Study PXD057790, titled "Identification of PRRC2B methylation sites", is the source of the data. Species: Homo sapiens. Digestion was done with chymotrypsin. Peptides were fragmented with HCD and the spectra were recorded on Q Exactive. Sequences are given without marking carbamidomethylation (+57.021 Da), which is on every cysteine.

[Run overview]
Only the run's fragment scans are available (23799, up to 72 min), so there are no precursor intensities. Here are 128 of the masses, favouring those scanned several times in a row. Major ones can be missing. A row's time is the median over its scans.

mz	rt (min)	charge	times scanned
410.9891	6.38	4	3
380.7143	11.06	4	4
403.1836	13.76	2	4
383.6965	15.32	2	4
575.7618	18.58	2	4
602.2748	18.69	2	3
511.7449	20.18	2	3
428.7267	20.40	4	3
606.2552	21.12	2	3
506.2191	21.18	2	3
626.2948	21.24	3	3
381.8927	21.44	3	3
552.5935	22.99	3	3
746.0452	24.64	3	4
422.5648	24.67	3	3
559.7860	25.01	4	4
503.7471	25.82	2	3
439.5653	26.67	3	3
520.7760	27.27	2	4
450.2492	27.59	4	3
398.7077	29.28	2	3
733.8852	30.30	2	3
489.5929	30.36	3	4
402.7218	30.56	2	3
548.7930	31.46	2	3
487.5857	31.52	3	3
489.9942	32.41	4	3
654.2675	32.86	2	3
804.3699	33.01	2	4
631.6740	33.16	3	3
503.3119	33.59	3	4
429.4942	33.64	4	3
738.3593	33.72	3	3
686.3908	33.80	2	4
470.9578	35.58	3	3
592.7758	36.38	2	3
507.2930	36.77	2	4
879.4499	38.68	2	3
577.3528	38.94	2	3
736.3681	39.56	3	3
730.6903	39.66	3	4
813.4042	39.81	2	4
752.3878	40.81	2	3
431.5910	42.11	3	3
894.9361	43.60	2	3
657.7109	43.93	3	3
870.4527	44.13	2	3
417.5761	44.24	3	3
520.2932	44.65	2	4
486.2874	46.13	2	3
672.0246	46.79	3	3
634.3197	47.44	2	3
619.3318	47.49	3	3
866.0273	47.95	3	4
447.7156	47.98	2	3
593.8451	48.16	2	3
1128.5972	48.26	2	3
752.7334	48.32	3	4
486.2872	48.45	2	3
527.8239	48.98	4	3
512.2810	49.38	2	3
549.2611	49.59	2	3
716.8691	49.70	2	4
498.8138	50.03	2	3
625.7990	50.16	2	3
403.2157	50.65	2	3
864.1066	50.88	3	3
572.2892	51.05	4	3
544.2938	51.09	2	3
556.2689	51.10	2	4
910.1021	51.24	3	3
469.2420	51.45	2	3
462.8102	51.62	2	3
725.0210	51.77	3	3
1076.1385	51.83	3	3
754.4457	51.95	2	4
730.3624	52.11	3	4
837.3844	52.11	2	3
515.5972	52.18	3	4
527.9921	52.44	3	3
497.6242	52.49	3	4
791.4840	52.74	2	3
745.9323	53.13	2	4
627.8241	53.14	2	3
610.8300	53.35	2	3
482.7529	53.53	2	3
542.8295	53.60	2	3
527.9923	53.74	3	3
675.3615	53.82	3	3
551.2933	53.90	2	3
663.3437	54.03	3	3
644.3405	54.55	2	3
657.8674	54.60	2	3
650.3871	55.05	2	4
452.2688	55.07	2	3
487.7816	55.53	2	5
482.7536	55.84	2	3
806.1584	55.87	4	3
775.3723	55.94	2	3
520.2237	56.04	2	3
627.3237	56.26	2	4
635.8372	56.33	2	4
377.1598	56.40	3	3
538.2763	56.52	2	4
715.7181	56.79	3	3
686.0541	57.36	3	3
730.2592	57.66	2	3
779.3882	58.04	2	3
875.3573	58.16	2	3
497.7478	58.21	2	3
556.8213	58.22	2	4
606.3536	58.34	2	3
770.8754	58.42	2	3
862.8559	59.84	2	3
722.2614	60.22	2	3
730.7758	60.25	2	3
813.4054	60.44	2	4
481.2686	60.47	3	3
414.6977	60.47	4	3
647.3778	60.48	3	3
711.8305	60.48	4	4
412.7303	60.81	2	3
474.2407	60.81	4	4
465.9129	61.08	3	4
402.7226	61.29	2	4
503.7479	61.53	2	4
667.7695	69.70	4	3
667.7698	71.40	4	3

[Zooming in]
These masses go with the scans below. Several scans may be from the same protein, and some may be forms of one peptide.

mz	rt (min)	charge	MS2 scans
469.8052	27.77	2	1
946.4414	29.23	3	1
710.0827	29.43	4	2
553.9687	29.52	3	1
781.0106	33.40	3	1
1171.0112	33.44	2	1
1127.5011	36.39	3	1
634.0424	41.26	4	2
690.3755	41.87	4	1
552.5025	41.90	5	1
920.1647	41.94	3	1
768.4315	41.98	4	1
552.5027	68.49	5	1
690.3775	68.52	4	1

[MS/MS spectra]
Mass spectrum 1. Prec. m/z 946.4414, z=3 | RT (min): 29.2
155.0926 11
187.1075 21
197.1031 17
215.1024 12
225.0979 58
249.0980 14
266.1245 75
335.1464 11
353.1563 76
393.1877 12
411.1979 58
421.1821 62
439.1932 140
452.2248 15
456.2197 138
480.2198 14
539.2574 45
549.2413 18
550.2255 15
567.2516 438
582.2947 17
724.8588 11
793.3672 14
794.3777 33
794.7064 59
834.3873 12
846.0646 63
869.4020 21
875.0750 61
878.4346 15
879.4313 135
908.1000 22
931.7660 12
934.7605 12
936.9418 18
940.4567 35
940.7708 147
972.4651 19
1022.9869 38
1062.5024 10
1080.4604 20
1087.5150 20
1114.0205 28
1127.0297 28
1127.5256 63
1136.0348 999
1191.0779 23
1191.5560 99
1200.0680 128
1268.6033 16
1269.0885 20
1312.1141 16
Fragment annotation:
  878.4346 y8
  582.2947 y10++ +RE
  724.8588 y13++ +GVE
  879.4313 y16++ +TAH
  936.9418 y17++ +D
  972.4651 y18++ +A
  1022.9869 y19++ +T
  1087.5150 y20++ +E
  1136.0348 y21++ +P
  1200.0680 y22++ +Q
  1268.6033 y23++ +H
  846.0646 y23+++
  1312.1141 y24++ +S
  875.0750 y24+++
  908.1000 y25+++ +V
  215.1024 b2 +DV
  439.1932 b4 +SH
  567.2516 b5 +Q
  1080.4604 b10
  1127.0297 y21-H2O++
  1127.5256 y21-NH3++
  1191.5560 y22-NH3++
  421.1821 b4-H2O
  549.2413 b5-H2O
  550.2255 b5-NH3
  187.1075 a2
  411.1979 a4
  539.2574 a5
  940.7708 precursor-NH3+++
  197.1031 int SH-CO
  225.0979 int SH
  266.1245 int HQ
  335.1464 int SHQ-H2O
  353.1563 int SHQ
  452.2248 int VSHQ
Match: DVSHQPETADTAHGVERETPREGTAF
Reliability: fairly confident, 90%

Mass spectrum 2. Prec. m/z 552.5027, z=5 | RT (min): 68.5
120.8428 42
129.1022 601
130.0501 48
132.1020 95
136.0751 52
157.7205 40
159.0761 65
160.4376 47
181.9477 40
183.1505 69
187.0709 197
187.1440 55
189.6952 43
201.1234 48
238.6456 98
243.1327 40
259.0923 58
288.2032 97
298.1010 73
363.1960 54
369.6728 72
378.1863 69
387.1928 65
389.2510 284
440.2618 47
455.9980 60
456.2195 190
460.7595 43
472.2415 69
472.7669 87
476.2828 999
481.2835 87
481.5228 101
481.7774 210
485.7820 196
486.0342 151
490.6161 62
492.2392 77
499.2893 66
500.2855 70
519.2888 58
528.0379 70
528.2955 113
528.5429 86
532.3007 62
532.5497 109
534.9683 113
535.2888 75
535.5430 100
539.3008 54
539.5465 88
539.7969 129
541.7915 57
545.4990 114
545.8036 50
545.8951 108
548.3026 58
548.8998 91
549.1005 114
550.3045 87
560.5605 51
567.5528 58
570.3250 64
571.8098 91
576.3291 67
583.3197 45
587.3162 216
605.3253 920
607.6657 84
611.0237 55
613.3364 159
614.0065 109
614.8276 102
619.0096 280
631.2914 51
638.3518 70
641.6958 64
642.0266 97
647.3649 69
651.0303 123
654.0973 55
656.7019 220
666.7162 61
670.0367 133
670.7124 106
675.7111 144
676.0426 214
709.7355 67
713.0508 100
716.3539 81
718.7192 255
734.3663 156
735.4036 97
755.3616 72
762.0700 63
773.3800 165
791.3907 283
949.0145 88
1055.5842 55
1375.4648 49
Fragment annotation:
  132.1020 y1 +L
  288.2032 y2 +R
  389.2510 y3 +T
  476.2828 y4 +S
  238.6456 y4++
  605.3253 y5 +E
  734.3663 y6 +E
  791.3907 y7 +G
  472.2415 b4
  550.3045 b9++
  614.8276 b10++ +E
  490.6161 b12+++ +KI
  619.0096 b15+++ +KQE
  656.7019 b16+++ +L
  675.7111 b17+++ +G
  718.7192 b18+++ +E
  587.3162 y5-H2O
  716.3539 y6-H2O
  773.3800 y7-H2O
  387.1928 y7-H2O++
  541.7915 b9-NH3++
  548.8998 precursor-H2O^5
  549.1005 precursor-NH3^5
  159.0761 int GE-CO
  187.0709 int GE
  243.1327 int EL
  259.0923 int EE
  499.2893 int IKQE
  676.0426 b17+++ 13C
Match: KVEDKEKELEKIKQELGEESTRL
Reliability: confident, 99%

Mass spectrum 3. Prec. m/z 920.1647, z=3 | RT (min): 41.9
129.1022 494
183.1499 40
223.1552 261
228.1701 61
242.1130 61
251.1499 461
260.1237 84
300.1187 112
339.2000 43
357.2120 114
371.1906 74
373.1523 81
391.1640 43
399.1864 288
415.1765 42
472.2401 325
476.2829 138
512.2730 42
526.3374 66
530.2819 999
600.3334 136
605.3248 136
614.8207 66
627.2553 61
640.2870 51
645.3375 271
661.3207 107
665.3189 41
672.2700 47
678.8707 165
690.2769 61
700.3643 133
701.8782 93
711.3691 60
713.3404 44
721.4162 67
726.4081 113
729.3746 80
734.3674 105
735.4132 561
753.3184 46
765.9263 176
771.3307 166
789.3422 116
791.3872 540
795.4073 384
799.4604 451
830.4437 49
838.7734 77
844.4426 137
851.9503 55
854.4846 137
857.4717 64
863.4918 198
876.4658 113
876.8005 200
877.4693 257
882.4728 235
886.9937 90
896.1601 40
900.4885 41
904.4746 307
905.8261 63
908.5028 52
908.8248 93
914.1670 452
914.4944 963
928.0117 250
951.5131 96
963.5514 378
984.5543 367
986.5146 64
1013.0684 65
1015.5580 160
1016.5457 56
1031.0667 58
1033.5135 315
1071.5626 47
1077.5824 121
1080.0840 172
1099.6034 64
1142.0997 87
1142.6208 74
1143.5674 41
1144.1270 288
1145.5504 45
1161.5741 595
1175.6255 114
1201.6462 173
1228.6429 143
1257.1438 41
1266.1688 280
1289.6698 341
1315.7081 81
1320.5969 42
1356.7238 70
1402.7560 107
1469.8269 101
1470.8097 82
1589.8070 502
The same neutral mass as scan 2, in a different charge state, but 27 min earlier. Recurring here: scan 2's b4, b10++, y4, y5, y6 and y7.
Fragment annotation:
  476.2829 y4
  605.3248 y5 +E
  734.3674 y6 +E
  791.3872 y7 +G
  904.4746 y8 +L
  1033.5135 y9 +E
  1161.5741 y10 +Q
  1289.6698 y11 +K
  645.3375 y11++
  1402.7560 y12 +I
  701.8782 y12++
  765.9263 y13++ +K
  830.4437 y14++ +E
  886.9937 y15++ +L
  951.5131 y16++ +E
  1015.5580 y17++ +K
  1080.0840 y18++ +E
  1144.1270 y19++ +K
  1201.6462 y20++ +D
  1266.1688 y21++ +E
  844.4426 y21+++
  1315.7081 y22++ +V
  877.4693 y22+++
  228.1701 b2 +KV
  357.2120 b3 +E
  472.2401 b4 +D
  600.3334 b5 +K
  729.3746 b6 +E
  857.4717 b7 +K
  986.5146 b8 +E
  1099.6034 b9 +L
  1228.6429 b10 +E
  614.8207 b10++
  1356.7238 b11 +K
  678.8707 b11++
  1469.8269 b12 +I
  735.4132 b12++
  799.4604 b13++ +K
  863.4918 b14++ +Q
  928.0117 b15++ +E
  984.5543 b16++ +L
  1013.0684 b17++ +G
  1077.5824 b18++ +E
  1142.0997 b19++ +E
  1143.5674 y10-H2O
  1071.5626 y18-NH3++
  1257.1438 y21-H2O++
  339.2000 b3-H2O
  711.3691 b6-H2O
  726.4081 b12-H2O++
  854.4846 b14-H2O++
  914.1670 precursor-H2O+++
  914.4944 precursor-NH3+++
  371.1906 int QEL
Match: KVEDKEKELEKIKQELGEESTRL
Reliability: confident, 99%

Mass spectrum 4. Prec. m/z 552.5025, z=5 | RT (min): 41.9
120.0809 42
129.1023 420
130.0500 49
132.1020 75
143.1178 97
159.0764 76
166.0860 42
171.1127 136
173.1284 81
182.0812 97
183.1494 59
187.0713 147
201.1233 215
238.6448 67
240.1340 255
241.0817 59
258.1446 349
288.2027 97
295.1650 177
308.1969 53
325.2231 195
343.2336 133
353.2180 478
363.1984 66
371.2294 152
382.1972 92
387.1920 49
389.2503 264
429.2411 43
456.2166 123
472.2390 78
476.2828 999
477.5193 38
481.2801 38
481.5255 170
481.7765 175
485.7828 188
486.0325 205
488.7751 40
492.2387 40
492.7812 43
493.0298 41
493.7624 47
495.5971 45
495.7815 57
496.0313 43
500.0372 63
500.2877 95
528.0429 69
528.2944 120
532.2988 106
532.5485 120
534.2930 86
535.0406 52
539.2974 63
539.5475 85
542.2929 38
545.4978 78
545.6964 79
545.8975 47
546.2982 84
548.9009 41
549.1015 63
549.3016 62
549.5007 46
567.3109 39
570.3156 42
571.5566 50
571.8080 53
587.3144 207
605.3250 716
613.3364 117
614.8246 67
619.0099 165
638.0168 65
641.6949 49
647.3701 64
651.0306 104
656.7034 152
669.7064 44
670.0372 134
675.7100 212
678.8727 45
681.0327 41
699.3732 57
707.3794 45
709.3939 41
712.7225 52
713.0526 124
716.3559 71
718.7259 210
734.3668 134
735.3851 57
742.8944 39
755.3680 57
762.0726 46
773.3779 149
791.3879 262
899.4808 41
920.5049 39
The same precursor as scan 2, but 27 min earlier. The peaks in common include scan 2's y1, y2, y3, y4, y4++, y5, y6 and y7.
Fragment annotation:
  132.1020 y1 +L
  288.2027 y2 +R
  389.2503 y3 +T
  476.2828 y4 +S
  238.6448 y4++
  605.3250 y5 +E
  734.3668 y6 +E
  791.3879 y7 +G
  472.2390 b4
  429.2411 b7++ +KEK
  493.7624 b8++ +E
  614.8246 b10++ +LE
  678.8727 b11++ +K
  619.0099 b15+++
  656.7034 b16+++ +L
  675.7100 b17+++ +G
  718.7259 b18+++ +E
  587.3144 y5-H2O
  716.3559 y6-H2O
  773.3779 y7-H2O
  387.1920 y7-H2O++
  548.9009 precursor-H2O^5
  549.1015 precursor-NH3^5
  353.2180 int KEL-H2O
  371.2294 int KEL
  549.3016 precursor-NH3^5 13C
  549.5007 precursor-NH3^5 13C2
Match: KVEDKEKELEKIKQELGEESTRL
Reliability: confident, 98%

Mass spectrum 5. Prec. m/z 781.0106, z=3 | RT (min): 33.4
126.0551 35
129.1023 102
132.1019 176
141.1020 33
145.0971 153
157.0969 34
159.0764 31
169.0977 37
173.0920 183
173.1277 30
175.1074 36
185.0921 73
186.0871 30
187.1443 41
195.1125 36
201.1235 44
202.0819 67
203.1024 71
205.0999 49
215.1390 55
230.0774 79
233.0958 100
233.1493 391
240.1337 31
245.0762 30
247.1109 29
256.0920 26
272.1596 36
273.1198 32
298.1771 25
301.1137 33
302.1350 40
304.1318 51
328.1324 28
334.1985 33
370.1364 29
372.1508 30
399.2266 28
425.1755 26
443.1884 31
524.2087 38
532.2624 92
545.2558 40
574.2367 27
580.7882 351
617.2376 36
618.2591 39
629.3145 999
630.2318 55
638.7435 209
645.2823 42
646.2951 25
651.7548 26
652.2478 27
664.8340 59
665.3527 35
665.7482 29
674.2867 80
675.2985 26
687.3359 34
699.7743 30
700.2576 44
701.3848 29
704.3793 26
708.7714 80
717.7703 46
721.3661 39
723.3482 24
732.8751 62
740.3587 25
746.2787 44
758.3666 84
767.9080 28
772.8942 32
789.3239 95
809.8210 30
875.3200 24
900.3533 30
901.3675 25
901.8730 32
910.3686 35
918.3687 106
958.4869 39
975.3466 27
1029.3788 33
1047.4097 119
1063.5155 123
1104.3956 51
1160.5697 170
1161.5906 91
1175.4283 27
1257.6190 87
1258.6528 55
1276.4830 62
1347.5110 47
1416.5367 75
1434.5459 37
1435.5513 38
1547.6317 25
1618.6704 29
Fragment annotation:
  132.1019 y1 +L
  233.1493 y2 +T
  334.1985 y3 +T
  723.3482 y7
  173.0920 b2 +TA
  302.1350 b3 +E
  545.2558 b5 +KD
  789.3239 b7 +ED
  918.3687 b8 +E
  1047.4097 b9 +E
  524.2087 b9++
  1276.4830 b11 +ND
  638.7435 b11++
  1347.5110 b12 +A
  1434.5459 b13 +S
  717.7703 b13++
  1547.6317 b14 +L
  1618.6704 b15 +A
  910.3686 b17++ +NS
  215.1390 y2-H2O
  900.3533 b8-H2O
  630.2318 b11-NH3++
  665.7482 b12-NH3++
  1416.5367 b13-H2O
  708.7714 b13-H2O++
  901.3675 b17-H2O++
  145.0971 a2
  272.1596 int ASL
  273.1198 int ANS
  301.1137 int NDA
  901.8730 b17-H2O++ 13C
  1435.5513 b13 13C
Match: TAEKDEDEENDASLANSSTTTL
Reliability: confident, 99%

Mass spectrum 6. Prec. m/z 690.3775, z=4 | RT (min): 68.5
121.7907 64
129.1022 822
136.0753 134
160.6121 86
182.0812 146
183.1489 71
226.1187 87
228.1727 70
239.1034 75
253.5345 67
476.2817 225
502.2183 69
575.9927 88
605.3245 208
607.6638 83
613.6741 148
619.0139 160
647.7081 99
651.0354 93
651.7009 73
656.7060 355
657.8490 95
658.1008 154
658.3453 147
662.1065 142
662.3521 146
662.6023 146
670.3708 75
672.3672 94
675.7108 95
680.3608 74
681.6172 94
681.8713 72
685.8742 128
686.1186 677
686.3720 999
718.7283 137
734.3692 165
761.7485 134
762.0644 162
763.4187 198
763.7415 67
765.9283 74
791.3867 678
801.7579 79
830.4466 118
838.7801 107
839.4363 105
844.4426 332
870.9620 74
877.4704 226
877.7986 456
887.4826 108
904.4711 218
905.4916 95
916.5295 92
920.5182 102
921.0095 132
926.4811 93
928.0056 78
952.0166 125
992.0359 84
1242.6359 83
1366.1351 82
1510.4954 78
The same neutral mass as scan 2, at another charge and at about the same time. Recurring here: scan 2's b15+++, b16+++, b17+++, b18+++, y4, y5, y6 and y7.
Fragment annotation:
  476.2817 y4
  605.3245 y5 +E
  734.3692 y6 +E
  791.3867 y7 +G
  904.4711 y8 +L
  765.9283 y13++
  830.4466 y14++ +E
  844.4426 y21+++
  877.4704 y22+++ +V
  228.1727 b2 +KV
  575.9927 b14+++
  928.0056 b15++ +E
  619.0139 b15+++
  656.7060 b16+++ +L
  675.7108 b17+++ +G
  718.7283 b18+++ +E
  761.7485 b19+++ +E
  685.8742 precursor-H2O++++
  686.1186 precursor-NH3++++
  686.3720 precursor-NH3++++ 13C
  877.7986 y22+++ 13C
Match: KVEDKEKELEKIKQELGEESTRL
Reliability: fairly confident, 90%

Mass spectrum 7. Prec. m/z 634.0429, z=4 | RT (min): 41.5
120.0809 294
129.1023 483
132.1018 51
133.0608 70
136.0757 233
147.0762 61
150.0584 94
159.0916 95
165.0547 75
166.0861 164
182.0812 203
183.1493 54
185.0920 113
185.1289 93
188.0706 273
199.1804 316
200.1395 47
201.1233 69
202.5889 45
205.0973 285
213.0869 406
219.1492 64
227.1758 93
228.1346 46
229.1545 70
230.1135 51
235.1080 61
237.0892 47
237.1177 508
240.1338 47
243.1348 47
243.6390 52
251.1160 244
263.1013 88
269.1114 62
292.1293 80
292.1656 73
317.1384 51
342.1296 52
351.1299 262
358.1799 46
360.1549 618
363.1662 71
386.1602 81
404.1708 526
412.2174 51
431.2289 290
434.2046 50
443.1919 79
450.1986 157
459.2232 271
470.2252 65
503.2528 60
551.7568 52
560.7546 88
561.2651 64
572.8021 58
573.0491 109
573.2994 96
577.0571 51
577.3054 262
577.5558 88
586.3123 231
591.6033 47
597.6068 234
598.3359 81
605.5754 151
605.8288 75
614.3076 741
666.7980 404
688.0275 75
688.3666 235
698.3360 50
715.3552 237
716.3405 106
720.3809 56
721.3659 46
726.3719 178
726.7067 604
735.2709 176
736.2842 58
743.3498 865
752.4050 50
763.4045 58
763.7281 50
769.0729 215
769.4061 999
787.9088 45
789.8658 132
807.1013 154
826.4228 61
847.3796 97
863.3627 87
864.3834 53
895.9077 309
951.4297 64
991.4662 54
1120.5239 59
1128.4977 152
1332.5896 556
Fragment annotation:
  205.0973 y1 +W
  292.1293 y2 +S
  735.2709 y6
  991.4662 y8 +KK
  560.7546 y9++ +E
  1332.5896 y11 +PD
  666.7980 y11++
  789.8658 y13++ +FV
  847.3796 y14++ +D
  895.9077 y15++ +P
  597.6068 y15+++
  317.1384 b2 +RC
  404.1708 b3 +S
  202.5889 b3++
  251.1160 b4++ +P
  614.3076 b5 +L
  743.3498 b6 +E
  551.7568 b9++ +PDF
  951.4297 y16-H2O++
  386.1602 b3-H2O
  586.3123 a5
  715.3552 a6
  342.1296 int EPD
  360.1549 int PDF
  459.2232 int PDFV
  470.2252 int PDEK
  120.0809 Imm-F
  159.0916 Imm-W
Match: RCSPLEPDFVPDEKKPECGSW
Reliability: confident, 99%

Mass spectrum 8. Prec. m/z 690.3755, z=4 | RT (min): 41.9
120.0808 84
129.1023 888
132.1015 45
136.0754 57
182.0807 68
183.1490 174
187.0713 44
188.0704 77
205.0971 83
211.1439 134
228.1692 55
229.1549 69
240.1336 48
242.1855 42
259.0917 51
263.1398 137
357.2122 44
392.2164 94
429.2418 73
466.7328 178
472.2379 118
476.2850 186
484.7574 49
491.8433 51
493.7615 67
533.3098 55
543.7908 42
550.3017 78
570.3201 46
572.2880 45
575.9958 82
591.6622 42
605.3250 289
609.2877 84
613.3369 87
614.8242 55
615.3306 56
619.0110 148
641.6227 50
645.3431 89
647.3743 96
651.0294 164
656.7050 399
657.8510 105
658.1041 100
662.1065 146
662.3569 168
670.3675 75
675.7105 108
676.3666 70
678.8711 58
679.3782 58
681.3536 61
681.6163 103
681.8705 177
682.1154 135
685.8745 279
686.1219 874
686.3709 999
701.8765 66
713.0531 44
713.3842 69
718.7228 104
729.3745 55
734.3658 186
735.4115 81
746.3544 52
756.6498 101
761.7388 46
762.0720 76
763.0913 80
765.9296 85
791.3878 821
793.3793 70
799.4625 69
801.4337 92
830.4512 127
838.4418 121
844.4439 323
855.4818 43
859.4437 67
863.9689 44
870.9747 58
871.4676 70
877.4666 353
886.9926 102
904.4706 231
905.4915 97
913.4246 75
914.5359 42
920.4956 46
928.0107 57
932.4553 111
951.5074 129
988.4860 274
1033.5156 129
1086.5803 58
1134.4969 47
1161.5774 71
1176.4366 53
The same neutral mass as scan 3, at another charge and at about the same time. The peaks in common include scan 3's y11++, y12++, y13++, y14++, y15++, y16++, y21+++ and y22+++.
Fragment annotation:
  132.1015 y1 +L
  476.2850 y4 +STR
  605.3250 y5 +E
  734.3658 y6 +E
  791.3878 y7 +G
  904.4706 y8 +L
  1033.5156 y9 +E
  1161.5774 y10 +Q
  645.3431 y11++ +K
  701.8765 y12++ +I
  765.9296 y13++ +K
  830.4512 y14++ +E
  886.9926 y15++ +L
  591.6622 y15+++
  951.5074 y16++ +E
  763.0913 y19+++ +KEK
  801.4337 y20+++ +D
  844.4439 y21+++ +E
  877.4666 y22+++ +V
  228.1692 b2 +KV
  357.2122 b3 +E
  472.2379 b4 +D
  729.3745 b6 +KE
  429.2418 b7++ +K
  493.7615 b8++ +E
  550.3017 b9++ +L
  614.8242 b10++ +E
  678.8711 b11++ +K
  735.4115 b12++ +I
  799.4625 b13++ +K
  533.3098 b13+++
  575.9958 b14+++ +Q
  928.0107 b15++ +E
  619.0110 b15+++
  656.7050 b16+++ +L
  675.7105 b17+++ +G
  718.7228 b18+++ +E
  761.7388 b19+++ +E
  572.2880 y10-H2O++
  211.1439 b2-NH3
  484.7574 b8-H2O++
  685.8745 precursor-H2O++++
  686.1219 precursor-NH3++++
  187.0713 int GE
  242.1855 int KI
  259.0917 int EE
  615.3306 b10++ 13C
  679.3782 b11++ 13C
  686.3709 precursor-NH3++++ 13C
  762.0720 b19+++ 13C
Match: KVEDKEKELEKIKQELGEESTRL
Reliability: confident, 99%

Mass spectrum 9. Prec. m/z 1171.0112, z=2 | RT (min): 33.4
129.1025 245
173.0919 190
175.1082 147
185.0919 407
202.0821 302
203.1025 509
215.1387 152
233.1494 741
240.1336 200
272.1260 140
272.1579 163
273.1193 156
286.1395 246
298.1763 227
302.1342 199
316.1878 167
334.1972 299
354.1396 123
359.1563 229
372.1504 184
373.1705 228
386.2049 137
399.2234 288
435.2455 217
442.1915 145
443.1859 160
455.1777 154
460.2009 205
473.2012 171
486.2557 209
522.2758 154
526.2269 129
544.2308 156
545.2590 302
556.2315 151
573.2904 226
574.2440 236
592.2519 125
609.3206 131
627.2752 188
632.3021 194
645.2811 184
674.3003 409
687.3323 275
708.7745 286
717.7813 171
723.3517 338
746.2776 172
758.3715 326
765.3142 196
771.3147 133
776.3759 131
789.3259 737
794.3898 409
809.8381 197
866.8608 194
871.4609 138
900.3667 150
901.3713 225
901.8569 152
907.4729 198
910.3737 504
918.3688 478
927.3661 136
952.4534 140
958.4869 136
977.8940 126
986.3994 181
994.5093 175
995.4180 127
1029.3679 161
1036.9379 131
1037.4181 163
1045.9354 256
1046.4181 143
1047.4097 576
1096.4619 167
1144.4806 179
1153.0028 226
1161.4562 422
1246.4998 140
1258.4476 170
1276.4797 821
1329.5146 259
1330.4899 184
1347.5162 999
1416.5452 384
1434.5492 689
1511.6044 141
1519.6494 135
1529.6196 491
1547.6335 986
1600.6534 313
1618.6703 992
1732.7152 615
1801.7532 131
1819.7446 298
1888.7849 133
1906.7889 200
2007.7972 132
The same neutral mass as scan 5, in a different charge state and at about the same time. Shared peaks include scan 5's b13, b13++, b14, b15, b17++, y2, y3 and y7.
Fragment annotation:
  233.1494 y2 +TL
  334.1972 y3 +T
  435.2455 y4 +T
  522.2758 y5 +S
  723.3517 y7 +NS
  794.3898 y8 +A
  907.4729 y9 +L
  994.5093 y10 +S
  173.0919 b2 +TA
  302.1342 b3 +E
  545.2590 b5 +KD
  674.3003 b6 +E
  789.3259 b7 +D
  918.3688 b8 +E
  1047.4097 b9 +E
  1161.4562 b10 +N
  1276.4797 b11 +D
  1347.5162 b12 +A
  1434.5492 b13 +S
  717.7813 b13++
  1547.6335 b14 +L
  1618.6703 b15 +A
  809.8381 b15++
  1732.7152 b16 +N
  866.8608 b16++
  1819.7446 b17 +S
  910.3737 b17++
  1906.7889 b18 +S
  215.1387 y2-H2O
  316.1878 y3-H2O
  776.3759 y8-H2O
  771.3147 b7-H2O
  1329.5146 b12-H2O
  1330.4899 b12-NH3
  1416.5452 b13-H2O
  708.7745 b13-H2O++
  1529.6196 b14-H2O
  765.3142 b14-H2O++
  1600.6534 b15-H2O
  901.3713 b17-H2O++
  901.8569 b17-NH3++
  995.4180 b19-H2O++
  1045.9354 b20-H2O++
  1046.4181 b20-NH3++
  1096.4619 b21-H2O++
  175.1082 int TT-CO
  185.0919 int TT-H2O
  202.0821 int NS
  203.1025 int TT
  272.1579 int ASL
  273.1193 int ANS
  373.1705 int EKD
  386.2049 int SLAN
Match: TAEKDEDEENDASLANSSTTTL
Reliability: confident, 99%

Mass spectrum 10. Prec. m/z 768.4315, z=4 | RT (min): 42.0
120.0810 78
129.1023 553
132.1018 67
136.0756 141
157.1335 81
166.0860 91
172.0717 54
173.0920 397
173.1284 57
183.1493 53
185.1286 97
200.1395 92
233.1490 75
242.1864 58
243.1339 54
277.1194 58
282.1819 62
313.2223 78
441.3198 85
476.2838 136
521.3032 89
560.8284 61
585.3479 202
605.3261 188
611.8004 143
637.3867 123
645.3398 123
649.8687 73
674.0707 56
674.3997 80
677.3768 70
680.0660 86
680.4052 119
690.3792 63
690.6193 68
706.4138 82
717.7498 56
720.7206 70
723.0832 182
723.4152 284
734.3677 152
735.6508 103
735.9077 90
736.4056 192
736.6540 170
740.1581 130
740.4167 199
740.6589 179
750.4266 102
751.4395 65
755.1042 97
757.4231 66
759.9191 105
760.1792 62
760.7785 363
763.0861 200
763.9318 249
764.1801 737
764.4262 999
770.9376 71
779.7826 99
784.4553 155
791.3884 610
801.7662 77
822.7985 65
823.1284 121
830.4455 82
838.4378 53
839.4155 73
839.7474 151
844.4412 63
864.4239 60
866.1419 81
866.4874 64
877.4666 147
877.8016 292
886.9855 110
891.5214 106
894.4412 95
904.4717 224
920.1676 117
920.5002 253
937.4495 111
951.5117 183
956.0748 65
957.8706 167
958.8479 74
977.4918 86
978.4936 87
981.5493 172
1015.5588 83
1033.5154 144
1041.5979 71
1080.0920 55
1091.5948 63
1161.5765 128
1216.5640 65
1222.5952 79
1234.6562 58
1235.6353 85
Relative to scan 6, the neutral mass is about 312.22 Da heavier. The peaks in common include that scan's y4, y5, y6, y7, y8, y14++, y21+++ and y22+++. Shifted by that mass, divided by the ion's charge: that scan's b14+++ to 680.0660 (b17+++ here), b15+++ to 723.0832 (b18+++ here), b16+++ to 760.7785 (b19+++ here), b17+++ to 779.7826 (b20+++ here), b18+++ to 822.7985 (b21+++ here).
Fragment annotation:
  132.1018 y1 +L
  476.2838 y4 +STR
  605.3261 y5 +E
  734.3677 y6 +E
  791.3884 y7 +G
  904.4717 y8 +L
  1033.5154 y9 +E
  1161.5765 y10 +Q
  645.3398 y11++ +K
  830.4455 y14++ +EKI
  886.9855 y15++ +L
  951.5117 y16++ +E
  1015.5588 y17++ +K
  677.3768 y17+++
  1080.0920 y18++ +E
  763.0861 y19+++ +K
  844.4412 y21+++ +ED
  877.4666 y22+++ +V
  920.1676 y23+++ +K
  690.3792 y23++++
  957.8706 y24+++ +L
  981.5493 y25+++ +A
  736.4056 y25++++
  200.1395 b2 +KA
  313.2223 b3 +L
  441.3198 b4 +K
  784.4553 b7 +VED
  1041.5979 b9 +KE
  521.3032 b9++
  585.3479 b10++ +K
  649.8687 b11++ +E
  706.4138 b12++ +L
  770.9376 b13++ +E
  891.5214 b15++ +KI
  637.3867 b16+++ +K
  680.0660 b17+++ +Q
  723.0832 b18+++ +E
  760.7785 b19+++ +L
  779.7826 b20+++ +G
  822.7985 b21+++ +E
  757.4231 y13-NH3++
  763.9318 precursor-H2O++++
  764.1801 precursor-NH3++++
  157.1335 int AL-CO
  185.1286 int AL
  242.1864 int LK
  243.1339 int EL
  680.4052 b17+++ 13C
  723.4152 b18+++ 13C
  736.6540 y25++++ 13C
  764.4262 precursor-NH3++++ 13C
  823.1284 b21+++ 13C
  877.8016 y22+++ 13C
  920.5002 y23+++ 13C
Match: KALKVEDKEKELEKIKQELGEESTRL
Reliability: confident, 99%

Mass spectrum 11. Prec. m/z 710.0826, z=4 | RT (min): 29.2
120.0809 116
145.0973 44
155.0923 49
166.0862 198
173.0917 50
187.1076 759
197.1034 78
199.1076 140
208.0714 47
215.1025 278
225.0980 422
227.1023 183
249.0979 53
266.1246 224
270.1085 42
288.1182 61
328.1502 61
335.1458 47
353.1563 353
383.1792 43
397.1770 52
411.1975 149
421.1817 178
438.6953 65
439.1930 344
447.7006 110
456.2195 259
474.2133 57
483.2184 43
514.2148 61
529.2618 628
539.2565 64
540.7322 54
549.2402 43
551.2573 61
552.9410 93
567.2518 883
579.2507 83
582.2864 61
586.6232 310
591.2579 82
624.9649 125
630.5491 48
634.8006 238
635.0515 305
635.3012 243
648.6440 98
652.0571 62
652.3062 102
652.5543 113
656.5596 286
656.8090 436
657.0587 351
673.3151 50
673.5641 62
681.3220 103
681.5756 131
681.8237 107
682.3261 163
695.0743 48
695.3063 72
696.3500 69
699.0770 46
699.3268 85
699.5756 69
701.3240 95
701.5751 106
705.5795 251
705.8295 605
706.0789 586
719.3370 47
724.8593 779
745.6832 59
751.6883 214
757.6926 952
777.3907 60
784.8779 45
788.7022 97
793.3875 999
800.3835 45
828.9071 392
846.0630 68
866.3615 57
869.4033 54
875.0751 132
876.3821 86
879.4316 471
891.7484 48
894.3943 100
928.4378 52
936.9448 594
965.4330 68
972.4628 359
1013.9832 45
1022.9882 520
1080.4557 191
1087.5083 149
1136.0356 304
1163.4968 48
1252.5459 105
The same neutral mass as scan 1, at another charge and at about the same time. Recurring here: scan 1's y16++, y17++, y18++, y19++, y20++, y21++, y23+++ and y24+++.
Fragment annotation:
  166.0862 y1 +F
  777.3907 y7
  696.3500 y12++
  724.8593 y13++ +G
  793.3875 y14++ +H
  529.2618 y14+++
  828.9071 y15++ +A
  552.9410 y15+++
  879.4316 y16++ +T
  586.6232 y16+++
  936.9448 y17++ +D
  624.9649 y17+++
  972.4628 y18++ +A
  648.6440 y18+++
  1022.9882 y19++ +T
  682.3261 y19+++
  1087.5083 y20++ +E
  1136.0356 y21++ +P
  757.6926 y21+++
  800.3835 y22+++ +Q
  846.0630 y23+++ +H
  634.8006 y23++++
  875.0751 y24+++ +S
  656.5596 y24++++
  681.3220 y25++++ +V
  215.1025 b2 +DV
  439.1930 b4 +SH
  567.2518 b5 +Q
  397.1770 b7++ +PE
  894.3943 b8 +T
  447.7006 b8++
  965.4330 b9 +A
  483.2184 b9++
  1080.4557 b10 +D
  540.7322 b10++
  591.2579 b11++ +T
  1252.5459 b12 +A
  695.3063 b13++ +H
  784.8779 y14-NH3++
  928.4378 y17-NH3++
  1013.9832 y19-H2O++
  421.1817 b4-H2O
  549.2402 b5-H2O
  876.3821 b8-H2O
  438.6953 b8-H2O++
  474.2133 b9-H2O++
  1163.4968 b11-H2O
  187.1076 a2
  411.1975 a4
  539.2565 a5
  705.5795 precursor-H2O++++
  705.8295 precursor-NH3++++
  145.0973 int TA-CO
  173.0917 int TA
  197.1034 int SH-CO
  199.1076 int TP
  225.0980 int SH
  227.1023 int PE
  266.1246 int HQ
  270.1085 int TAD-H2O
  288.1182 int TAD
  328.1502 int PET
  335.1458 int SHQ-H2O
  353.1563 int SHQ
  514.2148 int PETAD
  120.0809 Imm-F
  635.0515 y23++++ 13C
  635.3012 y23++++ 13C2
  656.8090 y24++++ 13C
  657.0587 y24++++ 13C2
  681.5756 y25++++ 13C
  681.8237 y25++++ 13C2
  706.0789 precursor-NH3++++ 13C
Match: DVSHQPETADTAHGVERETPREGTAF
Reliability: confident, 99%

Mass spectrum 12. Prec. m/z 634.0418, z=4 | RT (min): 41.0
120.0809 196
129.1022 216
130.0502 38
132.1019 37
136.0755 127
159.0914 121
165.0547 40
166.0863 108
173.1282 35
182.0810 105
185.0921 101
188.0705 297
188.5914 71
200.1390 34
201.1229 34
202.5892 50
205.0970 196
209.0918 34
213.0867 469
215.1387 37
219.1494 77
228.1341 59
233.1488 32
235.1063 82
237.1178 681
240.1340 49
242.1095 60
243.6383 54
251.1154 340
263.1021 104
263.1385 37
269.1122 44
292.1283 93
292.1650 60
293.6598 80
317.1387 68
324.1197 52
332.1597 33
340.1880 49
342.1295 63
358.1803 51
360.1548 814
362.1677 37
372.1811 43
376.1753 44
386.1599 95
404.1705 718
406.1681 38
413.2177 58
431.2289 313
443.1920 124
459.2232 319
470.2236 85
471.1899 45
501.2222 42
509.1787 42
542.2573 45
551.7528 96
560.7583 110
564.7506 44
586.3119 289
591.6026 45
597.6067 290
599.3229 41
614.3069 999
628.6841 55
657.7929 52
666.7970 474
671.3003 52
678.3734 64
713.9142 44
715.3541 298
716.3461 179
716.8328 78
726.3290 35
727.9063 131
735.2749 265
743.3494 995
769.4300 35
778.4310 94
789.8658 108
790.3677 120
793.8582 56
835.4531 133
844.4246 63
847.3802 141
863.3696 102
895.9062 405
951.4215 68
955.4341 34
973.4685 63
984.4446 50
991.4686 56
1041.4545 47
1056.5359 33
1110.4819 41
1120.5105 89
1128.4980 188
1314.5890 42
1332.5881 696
Same precursor as scan 7 and at about the same time. The peaks in common include that scan's y8, y9++, y11, y11++, y13++, y14++, y15++ and y15+++.
Fragment annotation:
  205.0970 y1 +W
  292.1283 y2 +S
  509.1787 y4 +CG
  735.2749 y6 +PE
  863.3696 y7 +K
  991.4686 y8 +K
  1120.5105 y9 +E
  560.7583 y9++
  1332.5881 y11 +PD
  666.7970 y11++
  789.8658 y13++ +FV
  847.3802 y14++ +D
  895.9062 y15++ +P
  597.6067 y15+++
  317.1387 b2 +RC
  404.1705 b3 +S
  202.5892 b3++
  501.2222 b4 +P
  251.1154 b4++
  614.3069 b5 +L
  743.3494 b6 +E
  372.1811 b6++
  955.4341 b8 +PD
  551.7528 b9++ +F
  1314.5890 y11-H2O
  657.7929 y11-H2O++
  951.4215 y16-H2O++
  386.1599 b3-H2O
  242.1095 b4-H2O++
  726.3290 b6-NH3
  376.1753 a3
  586.3119 a5
  715.3541 a6
  185.0921 int SP
  213.0867 int PD
  235.1063 int DF-CO
  263.1021 int DF
  324.1197 int EPD-H2O
  340.1880 int PLE
  342.1295 int EPD
  360.1548 int PDF
  362.1677 int DFV
  459.2232 int PDFV
  470.2236 int PDEK
  671.3003 int PDFVPD
  120.0809 Imm-F
  159.0914 Imm-W
  790.3677 y13++ 13C
Match: RCSPLEPDFVPDEKKPECGSW
Reliability: confident, 99%

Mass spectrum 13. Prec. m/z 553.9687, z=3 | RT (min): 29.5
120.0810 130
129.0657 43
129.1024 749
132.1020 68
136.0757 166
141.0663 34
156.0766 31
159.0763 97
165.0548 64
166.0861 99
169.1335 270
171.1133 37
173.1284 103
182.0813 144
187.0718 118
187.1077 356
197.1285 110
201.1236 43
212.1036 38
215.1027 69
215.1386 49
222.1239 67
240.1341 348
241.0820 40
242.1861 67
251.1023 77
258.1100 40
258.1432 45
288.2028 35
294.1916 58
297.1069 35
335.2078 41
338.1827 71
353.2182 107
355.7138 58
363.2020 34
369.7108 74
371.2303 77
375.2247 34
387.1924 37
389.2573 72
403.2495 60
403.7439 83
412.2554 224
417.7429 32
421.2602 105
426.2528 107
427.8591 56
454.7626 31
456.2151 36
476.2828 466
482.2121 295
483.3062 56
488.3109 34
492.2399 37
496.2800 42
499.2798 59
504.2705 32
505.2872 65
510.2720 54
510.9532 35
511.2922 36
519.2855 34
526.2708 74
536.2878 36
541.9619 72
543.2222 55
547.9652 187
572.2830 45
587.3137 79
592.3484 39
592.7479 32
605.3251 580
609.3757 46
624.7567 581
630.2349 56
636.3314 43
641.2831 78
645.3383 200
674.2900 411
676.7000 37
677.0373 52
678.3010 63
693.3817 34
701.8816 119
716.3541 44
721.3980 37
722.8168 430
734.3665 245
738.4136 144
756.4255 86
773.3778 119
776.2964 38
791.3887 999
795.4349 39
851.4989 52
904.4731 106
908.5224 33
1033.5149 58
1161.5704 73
Against scan 3, this peptide measures about 1098.59 Da lighter. Recurring here: that scan's y5, y6, y7, y8, y9, y10, y11++ and y12++. Shifted by that mass: scan 3's b11 to 258.1432 (b2 here), b12 to 371.2303 (b3 here).
Fragment annotation:
  132.1020 y1 +L
  288.2028 y2 +R
  476.2828 y4 +ST
  605.3251 y5 +E
  734.3665 y6 +E
  791.3887 y7 +G
  904.4731 y8 +L
  1033.5149 y9 +E
  1161.5704 y10 +Q
  645.3383 y11++ +K
  701.8816 y12++ +I
  510.9532 y13+++ +K
  258.1432 b2 +EK
  371.2303 b3 +I
  756.4255 b6 +KQE
  636.3314 b11++
  587.3137 y5-H2O
  716.3541 y6-H2O
  773.3778 y7-H2O
  387.1924 y7-H2O++
  572.2830 y10-H2O++
  240.1341 b2-H2O
  353.2182 b3-H2O
  609.3757 b5-H2O
  738.4136 b6-H2O
  369.7108 b6-H2O++
  851.4989 b7-H2O
  426.2528 b7-H2O++
  908.5224 b8-H2O
  454.7626 b8-H2O++
  519.2855 b9-H2O++
  547.9652 precursor-H2O+++
  159.0763 int GE-CO
  171.1133 int LG
  187.0718 int GE
  242.1861 int KI
  258.1100 int QE
  511.2922 y13+++ 13C
Match: EKIKQELGEESTRL
Reliability: confident, 99%

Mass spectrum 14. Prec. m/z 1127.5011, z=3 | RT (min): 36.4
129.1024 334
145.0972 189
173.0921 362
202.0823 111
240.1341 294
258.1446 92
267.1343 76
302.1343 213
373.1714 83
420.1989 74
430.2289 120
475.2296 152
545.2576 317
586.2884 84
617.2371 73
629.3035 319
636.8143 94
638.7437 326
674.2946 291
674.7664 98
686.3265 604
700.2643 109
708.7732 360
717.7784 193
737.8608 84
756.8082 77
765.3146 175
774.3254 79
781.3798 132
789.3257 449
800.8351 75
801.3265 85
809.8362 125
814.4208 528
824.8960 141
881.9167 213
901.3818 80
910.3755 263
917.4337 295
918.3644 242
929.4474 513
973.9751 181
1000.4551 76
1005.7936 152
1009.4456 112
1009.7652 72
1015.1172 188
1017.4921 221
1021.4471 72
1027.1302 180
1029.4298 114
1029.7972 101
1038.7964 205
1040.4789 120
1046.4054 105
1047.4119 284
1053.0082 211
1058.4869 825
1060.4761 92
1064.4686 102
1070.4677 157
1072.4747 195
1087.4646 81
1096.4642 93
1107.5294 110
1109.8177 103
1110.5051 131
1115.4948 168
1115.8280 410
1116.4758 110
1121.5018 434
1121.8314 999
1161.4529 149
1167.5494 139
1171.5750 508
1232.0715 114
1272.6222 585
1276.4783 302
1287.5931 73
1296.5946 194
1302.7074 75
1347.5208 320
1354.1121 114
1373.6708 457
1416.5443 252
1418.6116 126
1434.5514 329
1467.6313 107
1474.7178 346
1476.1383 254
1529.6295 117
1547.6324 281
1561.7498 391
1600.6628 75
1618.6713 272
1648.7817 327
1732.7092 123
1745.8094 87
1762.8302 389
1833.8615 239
Compared with scan 5, this peptide measures about 1039.47 Da heavier. Recurring here: scan 5's b11, b11++, b12, b13, b13++, b14, b15 and b17++. Moved by the same mass: that scan's y1 to 1171.5750 (y11 here), y2 to 1272.6222 (y12 here), y3 to 1373.6708 (y13 here), y7 to 1762.8302 (y17 here).
Fragment annotation:
  267.1343 y2 +TF
  475.2296 y4 +HA
  629.3035 y6 +PG
  686.3265 y7 +G
  814.4208 y8 +K
  929.4474 y9 +D
  1058.4869 y10 +E
  1171.5750 y11 +L
  586.2884 y11++
  1272.6222 y12 +T
  636.8143 y12++
  1373.6708 y13 +T
  1474.7178 y14 +T
  737.8608 y14++
  1561.7498 y15 +S
  781.3798 y15++
  1648.7817 y16 +S
  824.8960 y16++
  1762.8302 y17 +N
  881.9167 y17++
  1833.8615 y18 +A
  917.4337 y18++
  973.9751 y19++ +L
  1017.4921 y20++ +S
  1053.0082 y21++ +A
  1167.5494 y23++ +ND
  1232.0715 y24++ +E
  1296.5946 y25++ +E
  1354.1121 y26++ +D
  1418.6116 y27++ +E
  1476.1383 y28++ +D
  1027.1302 y29+++ +K
  173.0921 b2 +TA
  302.1343 b3 +E
  430.2289 b4 +K
  545.2576 b5 +D
  674.2946 b6 +E
  789.3257 b7 +D
  918.3644 b8 +E
  1047.4119 b9 +E
  1161.4529 b10 +N
  1276.4783 b11 +D
  638.7437 b11++
  1347.5208 b12 +A
  1434.5514 b13 +S
  717.7784 b13++
  1547.6324 b14 +L
  774.3254 b14++
  1618.6713 b15 +A
  809.8362 b15++
  1732.7092 b16 +N
  910.3755 b17++ +S
  1040.4789 y10-H2O
  1745.8094 y17-NH3
  1287.5931 y25-H2O++
  1467.6313 y28-NH3++
  1416.5443 b13-H2O
  708.7732 b13-H2O++
  1529.6295 b14-H2O
  765.3146 b14-H2O++
  1600.6628 b15-H2O
  800.8351 b15-H2O++
  801.3265 b15-NH3++
  1096.4642 b21-H2O++
  145.0972 a2
  1121.5018 precursor-H2O+++
  1121.8314 precursor-NH3+++
  202.0823 int NS
  240.1341 int EK-H2O
  258.1446 int EK
  373.1714 int EKD
Match: TAEKDEDEENDASLANSSTTTLEDKGPGHATF
Reliability: confident, 99%

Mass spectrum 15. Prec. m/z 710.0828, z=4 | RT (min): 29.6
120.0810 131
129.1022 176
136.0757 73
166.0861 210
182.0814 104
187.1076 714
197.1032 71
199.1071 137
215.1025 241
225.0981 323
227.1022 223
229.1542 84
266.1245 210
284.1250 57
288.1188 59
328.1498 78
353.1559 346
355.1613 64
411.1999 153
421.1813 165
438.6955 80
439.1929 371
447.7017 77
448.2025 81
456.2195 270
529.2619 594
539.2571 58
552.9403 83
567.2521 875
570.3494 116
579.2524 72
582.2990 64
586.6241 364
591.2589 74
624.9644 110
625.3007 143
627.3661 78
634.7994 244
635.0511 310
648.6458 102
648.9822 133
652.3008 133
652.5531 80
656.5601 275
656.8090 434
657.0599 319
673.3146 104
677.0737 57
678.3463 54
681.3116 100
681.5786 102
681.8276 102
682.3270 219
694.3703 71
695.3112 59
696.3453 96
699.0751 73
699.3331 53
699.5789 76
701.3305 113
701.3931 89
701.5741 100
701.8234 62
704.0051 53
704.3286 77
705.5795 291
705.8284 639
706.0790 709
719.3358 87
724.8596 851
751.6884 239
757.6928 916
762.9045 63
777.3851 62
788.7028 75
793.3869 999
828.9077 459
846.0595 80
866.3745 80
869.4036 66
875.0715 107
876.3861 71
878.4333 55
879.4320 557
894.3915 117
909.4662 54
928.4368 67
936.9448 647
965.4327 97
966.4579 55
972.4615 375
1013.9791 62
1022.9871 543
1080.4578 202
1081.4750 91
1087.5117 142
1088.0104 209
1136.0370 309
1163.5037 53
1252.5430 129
Same neutral mass as scan 1, in a different charge state and at about the same time. Recurring here: that scan's y16++, y17++, y18++, y19++, y20++, y21++, y23+++ and y24+++.
Fragment annotation:
  166.0861 y1 +F
  777.3851 y7
  878.4333 y8 +T
  582.2990 y10++ +RE
  696.3453 y12++ +VE
  724.8596 y13++ +G
  793.3869 y14++ +H
  529.2619 y14+++
  828.9077 y15++ +A
  552.9403 y15+++
  879.4320 y16++ +T
  586.6241 y16+++
  936.9448 y17++ +D
  624.9644 y17+++
  972.4615 y18++ +A
  648.6458 y18+++
  1022.9871 y19++ +T
  682.3270 y19+++
  1087.5117 y20++ +E
  1136.0370 y21++ +P
  757.6928 y21+++
  846.0595 y23+++ +HQ
  634.7994 y23++++
  875.0715 y24+++ +S
  656.5601 y24++++
  215.1025 b2 +DV
  439.1929 b4 +SH
  567.2521 b5 +Q
  894.3915 b8 +PET
  447.7017 b8++
  965.4327 b9 +A
  1080.4578 b10 +D
  591.2589 b11++ +T
  1252.5430 b12 +A
  695.3112 b13++ +H
  928.4368 y17-NH3++
  1013.9791 y19-H2O++
  421.1813 b4-H2O
  876.3861 b8-H2O
  438.6955 b8-H2O++
  1163.5037 b11-H2O
  187.1076 a2
  411.1999 a4
  539.2571 a5
  705.5795 precursor-H2O++++
  705.8284 precursor-NH3++++
  197.1032 int SH-CO
  199.1071 int TP
  225.0981 int SH
  227.1022 int PE
  266.1245 int HQ
  288.1188 int TAD
  328.1498 int PET
  353.1559 int SHQ
  355.1613 int QPE
  120.0810 Imm-F
  448.2025 b8++ 13C
  625.3007 y17+++ 13C
  635.0511 y23++++ 13C
  648.9822 y18+++ 13C
  656.8090 y24++++ 13C
  657.0599 y24++++ 13C2
  706.0790 precursor-NH3++++ 13C
  1088.0104 y20++ 13C
Match: DVSHQPETADTAHGVERETPREGTAF
Reliability: confident, 99%

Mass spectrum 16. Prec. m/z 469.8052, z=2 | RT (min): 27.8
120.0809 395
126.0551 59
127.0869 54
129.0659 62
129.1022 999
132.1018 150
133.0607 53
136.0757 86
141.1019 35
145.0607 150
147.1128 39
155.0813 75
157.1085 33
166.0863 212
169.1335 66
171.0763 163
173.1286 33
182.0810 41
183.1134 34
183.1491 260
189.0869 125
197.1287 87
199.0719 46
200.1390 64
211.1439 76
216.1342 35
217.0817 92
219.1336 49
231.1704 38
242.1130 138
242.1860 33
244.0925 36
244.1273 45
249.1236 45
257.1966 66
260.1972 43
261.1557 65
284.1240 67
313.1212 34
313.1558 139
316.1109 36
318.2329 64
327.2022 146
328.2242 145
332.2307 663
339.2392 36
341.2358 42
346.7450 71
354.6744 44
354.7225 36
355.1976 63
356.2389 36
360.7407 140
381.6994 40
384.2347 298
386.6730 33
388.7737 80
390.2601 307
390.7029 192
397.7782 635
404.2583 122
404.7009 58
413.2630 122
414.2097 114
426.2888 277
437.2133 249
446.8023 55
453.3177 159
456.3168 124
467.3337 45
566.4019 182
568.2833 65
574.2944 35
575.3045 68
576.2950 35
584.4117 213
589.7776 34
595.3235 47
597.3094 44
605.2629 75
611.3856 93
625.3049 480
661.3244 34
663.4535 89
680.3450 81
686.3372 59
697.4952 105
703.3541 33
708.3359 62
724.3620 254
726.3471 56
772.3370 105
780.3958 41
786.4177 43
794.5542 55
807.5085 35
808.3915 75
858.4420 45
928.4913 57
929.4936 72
Fragment annotation:
  132.1018 y1 +L
  231.1704 y2 +V
  328.2242 y3 +P
  456.3168 y4 +K
  584.4117 y5 +K
  697.4952 y6 +I
  794.5542 y7 +P
  397.7782 y7++
  426.2888 y8++ +G
  145.0607 b2 +SG
  242.1130 b3 +P
  355.1976 b4 +I
  611.3856 b6 +KK
  354.7225 b7++ +P
  807.5085 b8 +V
  404.2583 b8++
  327.2022 a4
  339.2392 int PIK
  453.3177 int KKPV
  467.3337 int PIKK
  663.4535 int PIKKPV
Match: SGPIKKPVL
Reliability: confident, 99%

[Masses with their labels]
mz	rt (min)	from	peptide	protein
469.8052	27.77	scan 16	SGPIKKPVL	PRRC2B (or a close relative)
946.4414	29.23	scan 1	DVSHQPETADTAHGVERETPREGTAF	PRRC2B
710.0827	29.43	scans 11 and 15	DVSHQPETADTAHGVERETPREGTAF	PRRC2B
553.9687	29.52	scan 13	EKIKQELGEESTRL	PRRC2B
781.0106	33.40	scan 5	TAEKDEDEENDASLANSSTTTL	PRRC2B
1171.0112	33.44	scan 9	TAEKDEDEENDASLANSSTTTL	PRRC2B
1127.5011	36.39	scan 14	TAEKDEDEENDASLANSSTTTLEDKGPGHATF	PRRC2B
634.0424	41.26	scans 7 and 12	RCSPLEPDFVPDEKKPECGSW	PRRC2B
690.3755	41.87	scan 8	KVEDKEKELEKIKQELGEESTRL	PRRC2B
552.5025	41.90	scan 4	KVEDKEKELEKIKQELGEESTRL	PRRC2B
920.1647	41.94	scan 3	KVEDKEKELEKIKQELGEESTRL	PRRC2B
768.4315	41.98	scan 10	KALKVEDKEKELEKIKQELGEESTRL	PRRC2B
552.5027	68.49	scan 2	KVEDKEKELEKIKQELGEESTRL	PRRC2B
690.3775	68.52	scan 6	KVEDKEKELEKIKQELGEESTRL	PRRC2B

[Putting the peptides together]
- Scans 1, 2, 3, 4, 5, 6, 7, 8, 9, 10, 11, 12, 13, 14, 15 and 16: 8 peptides of Protein PRRC2B (PRRC2B, Q5JSZ5). These scans cover residues 851-897, 939-973 and 982-1013 of its 2229 residues. 1 of the peptides could also come from a close relative.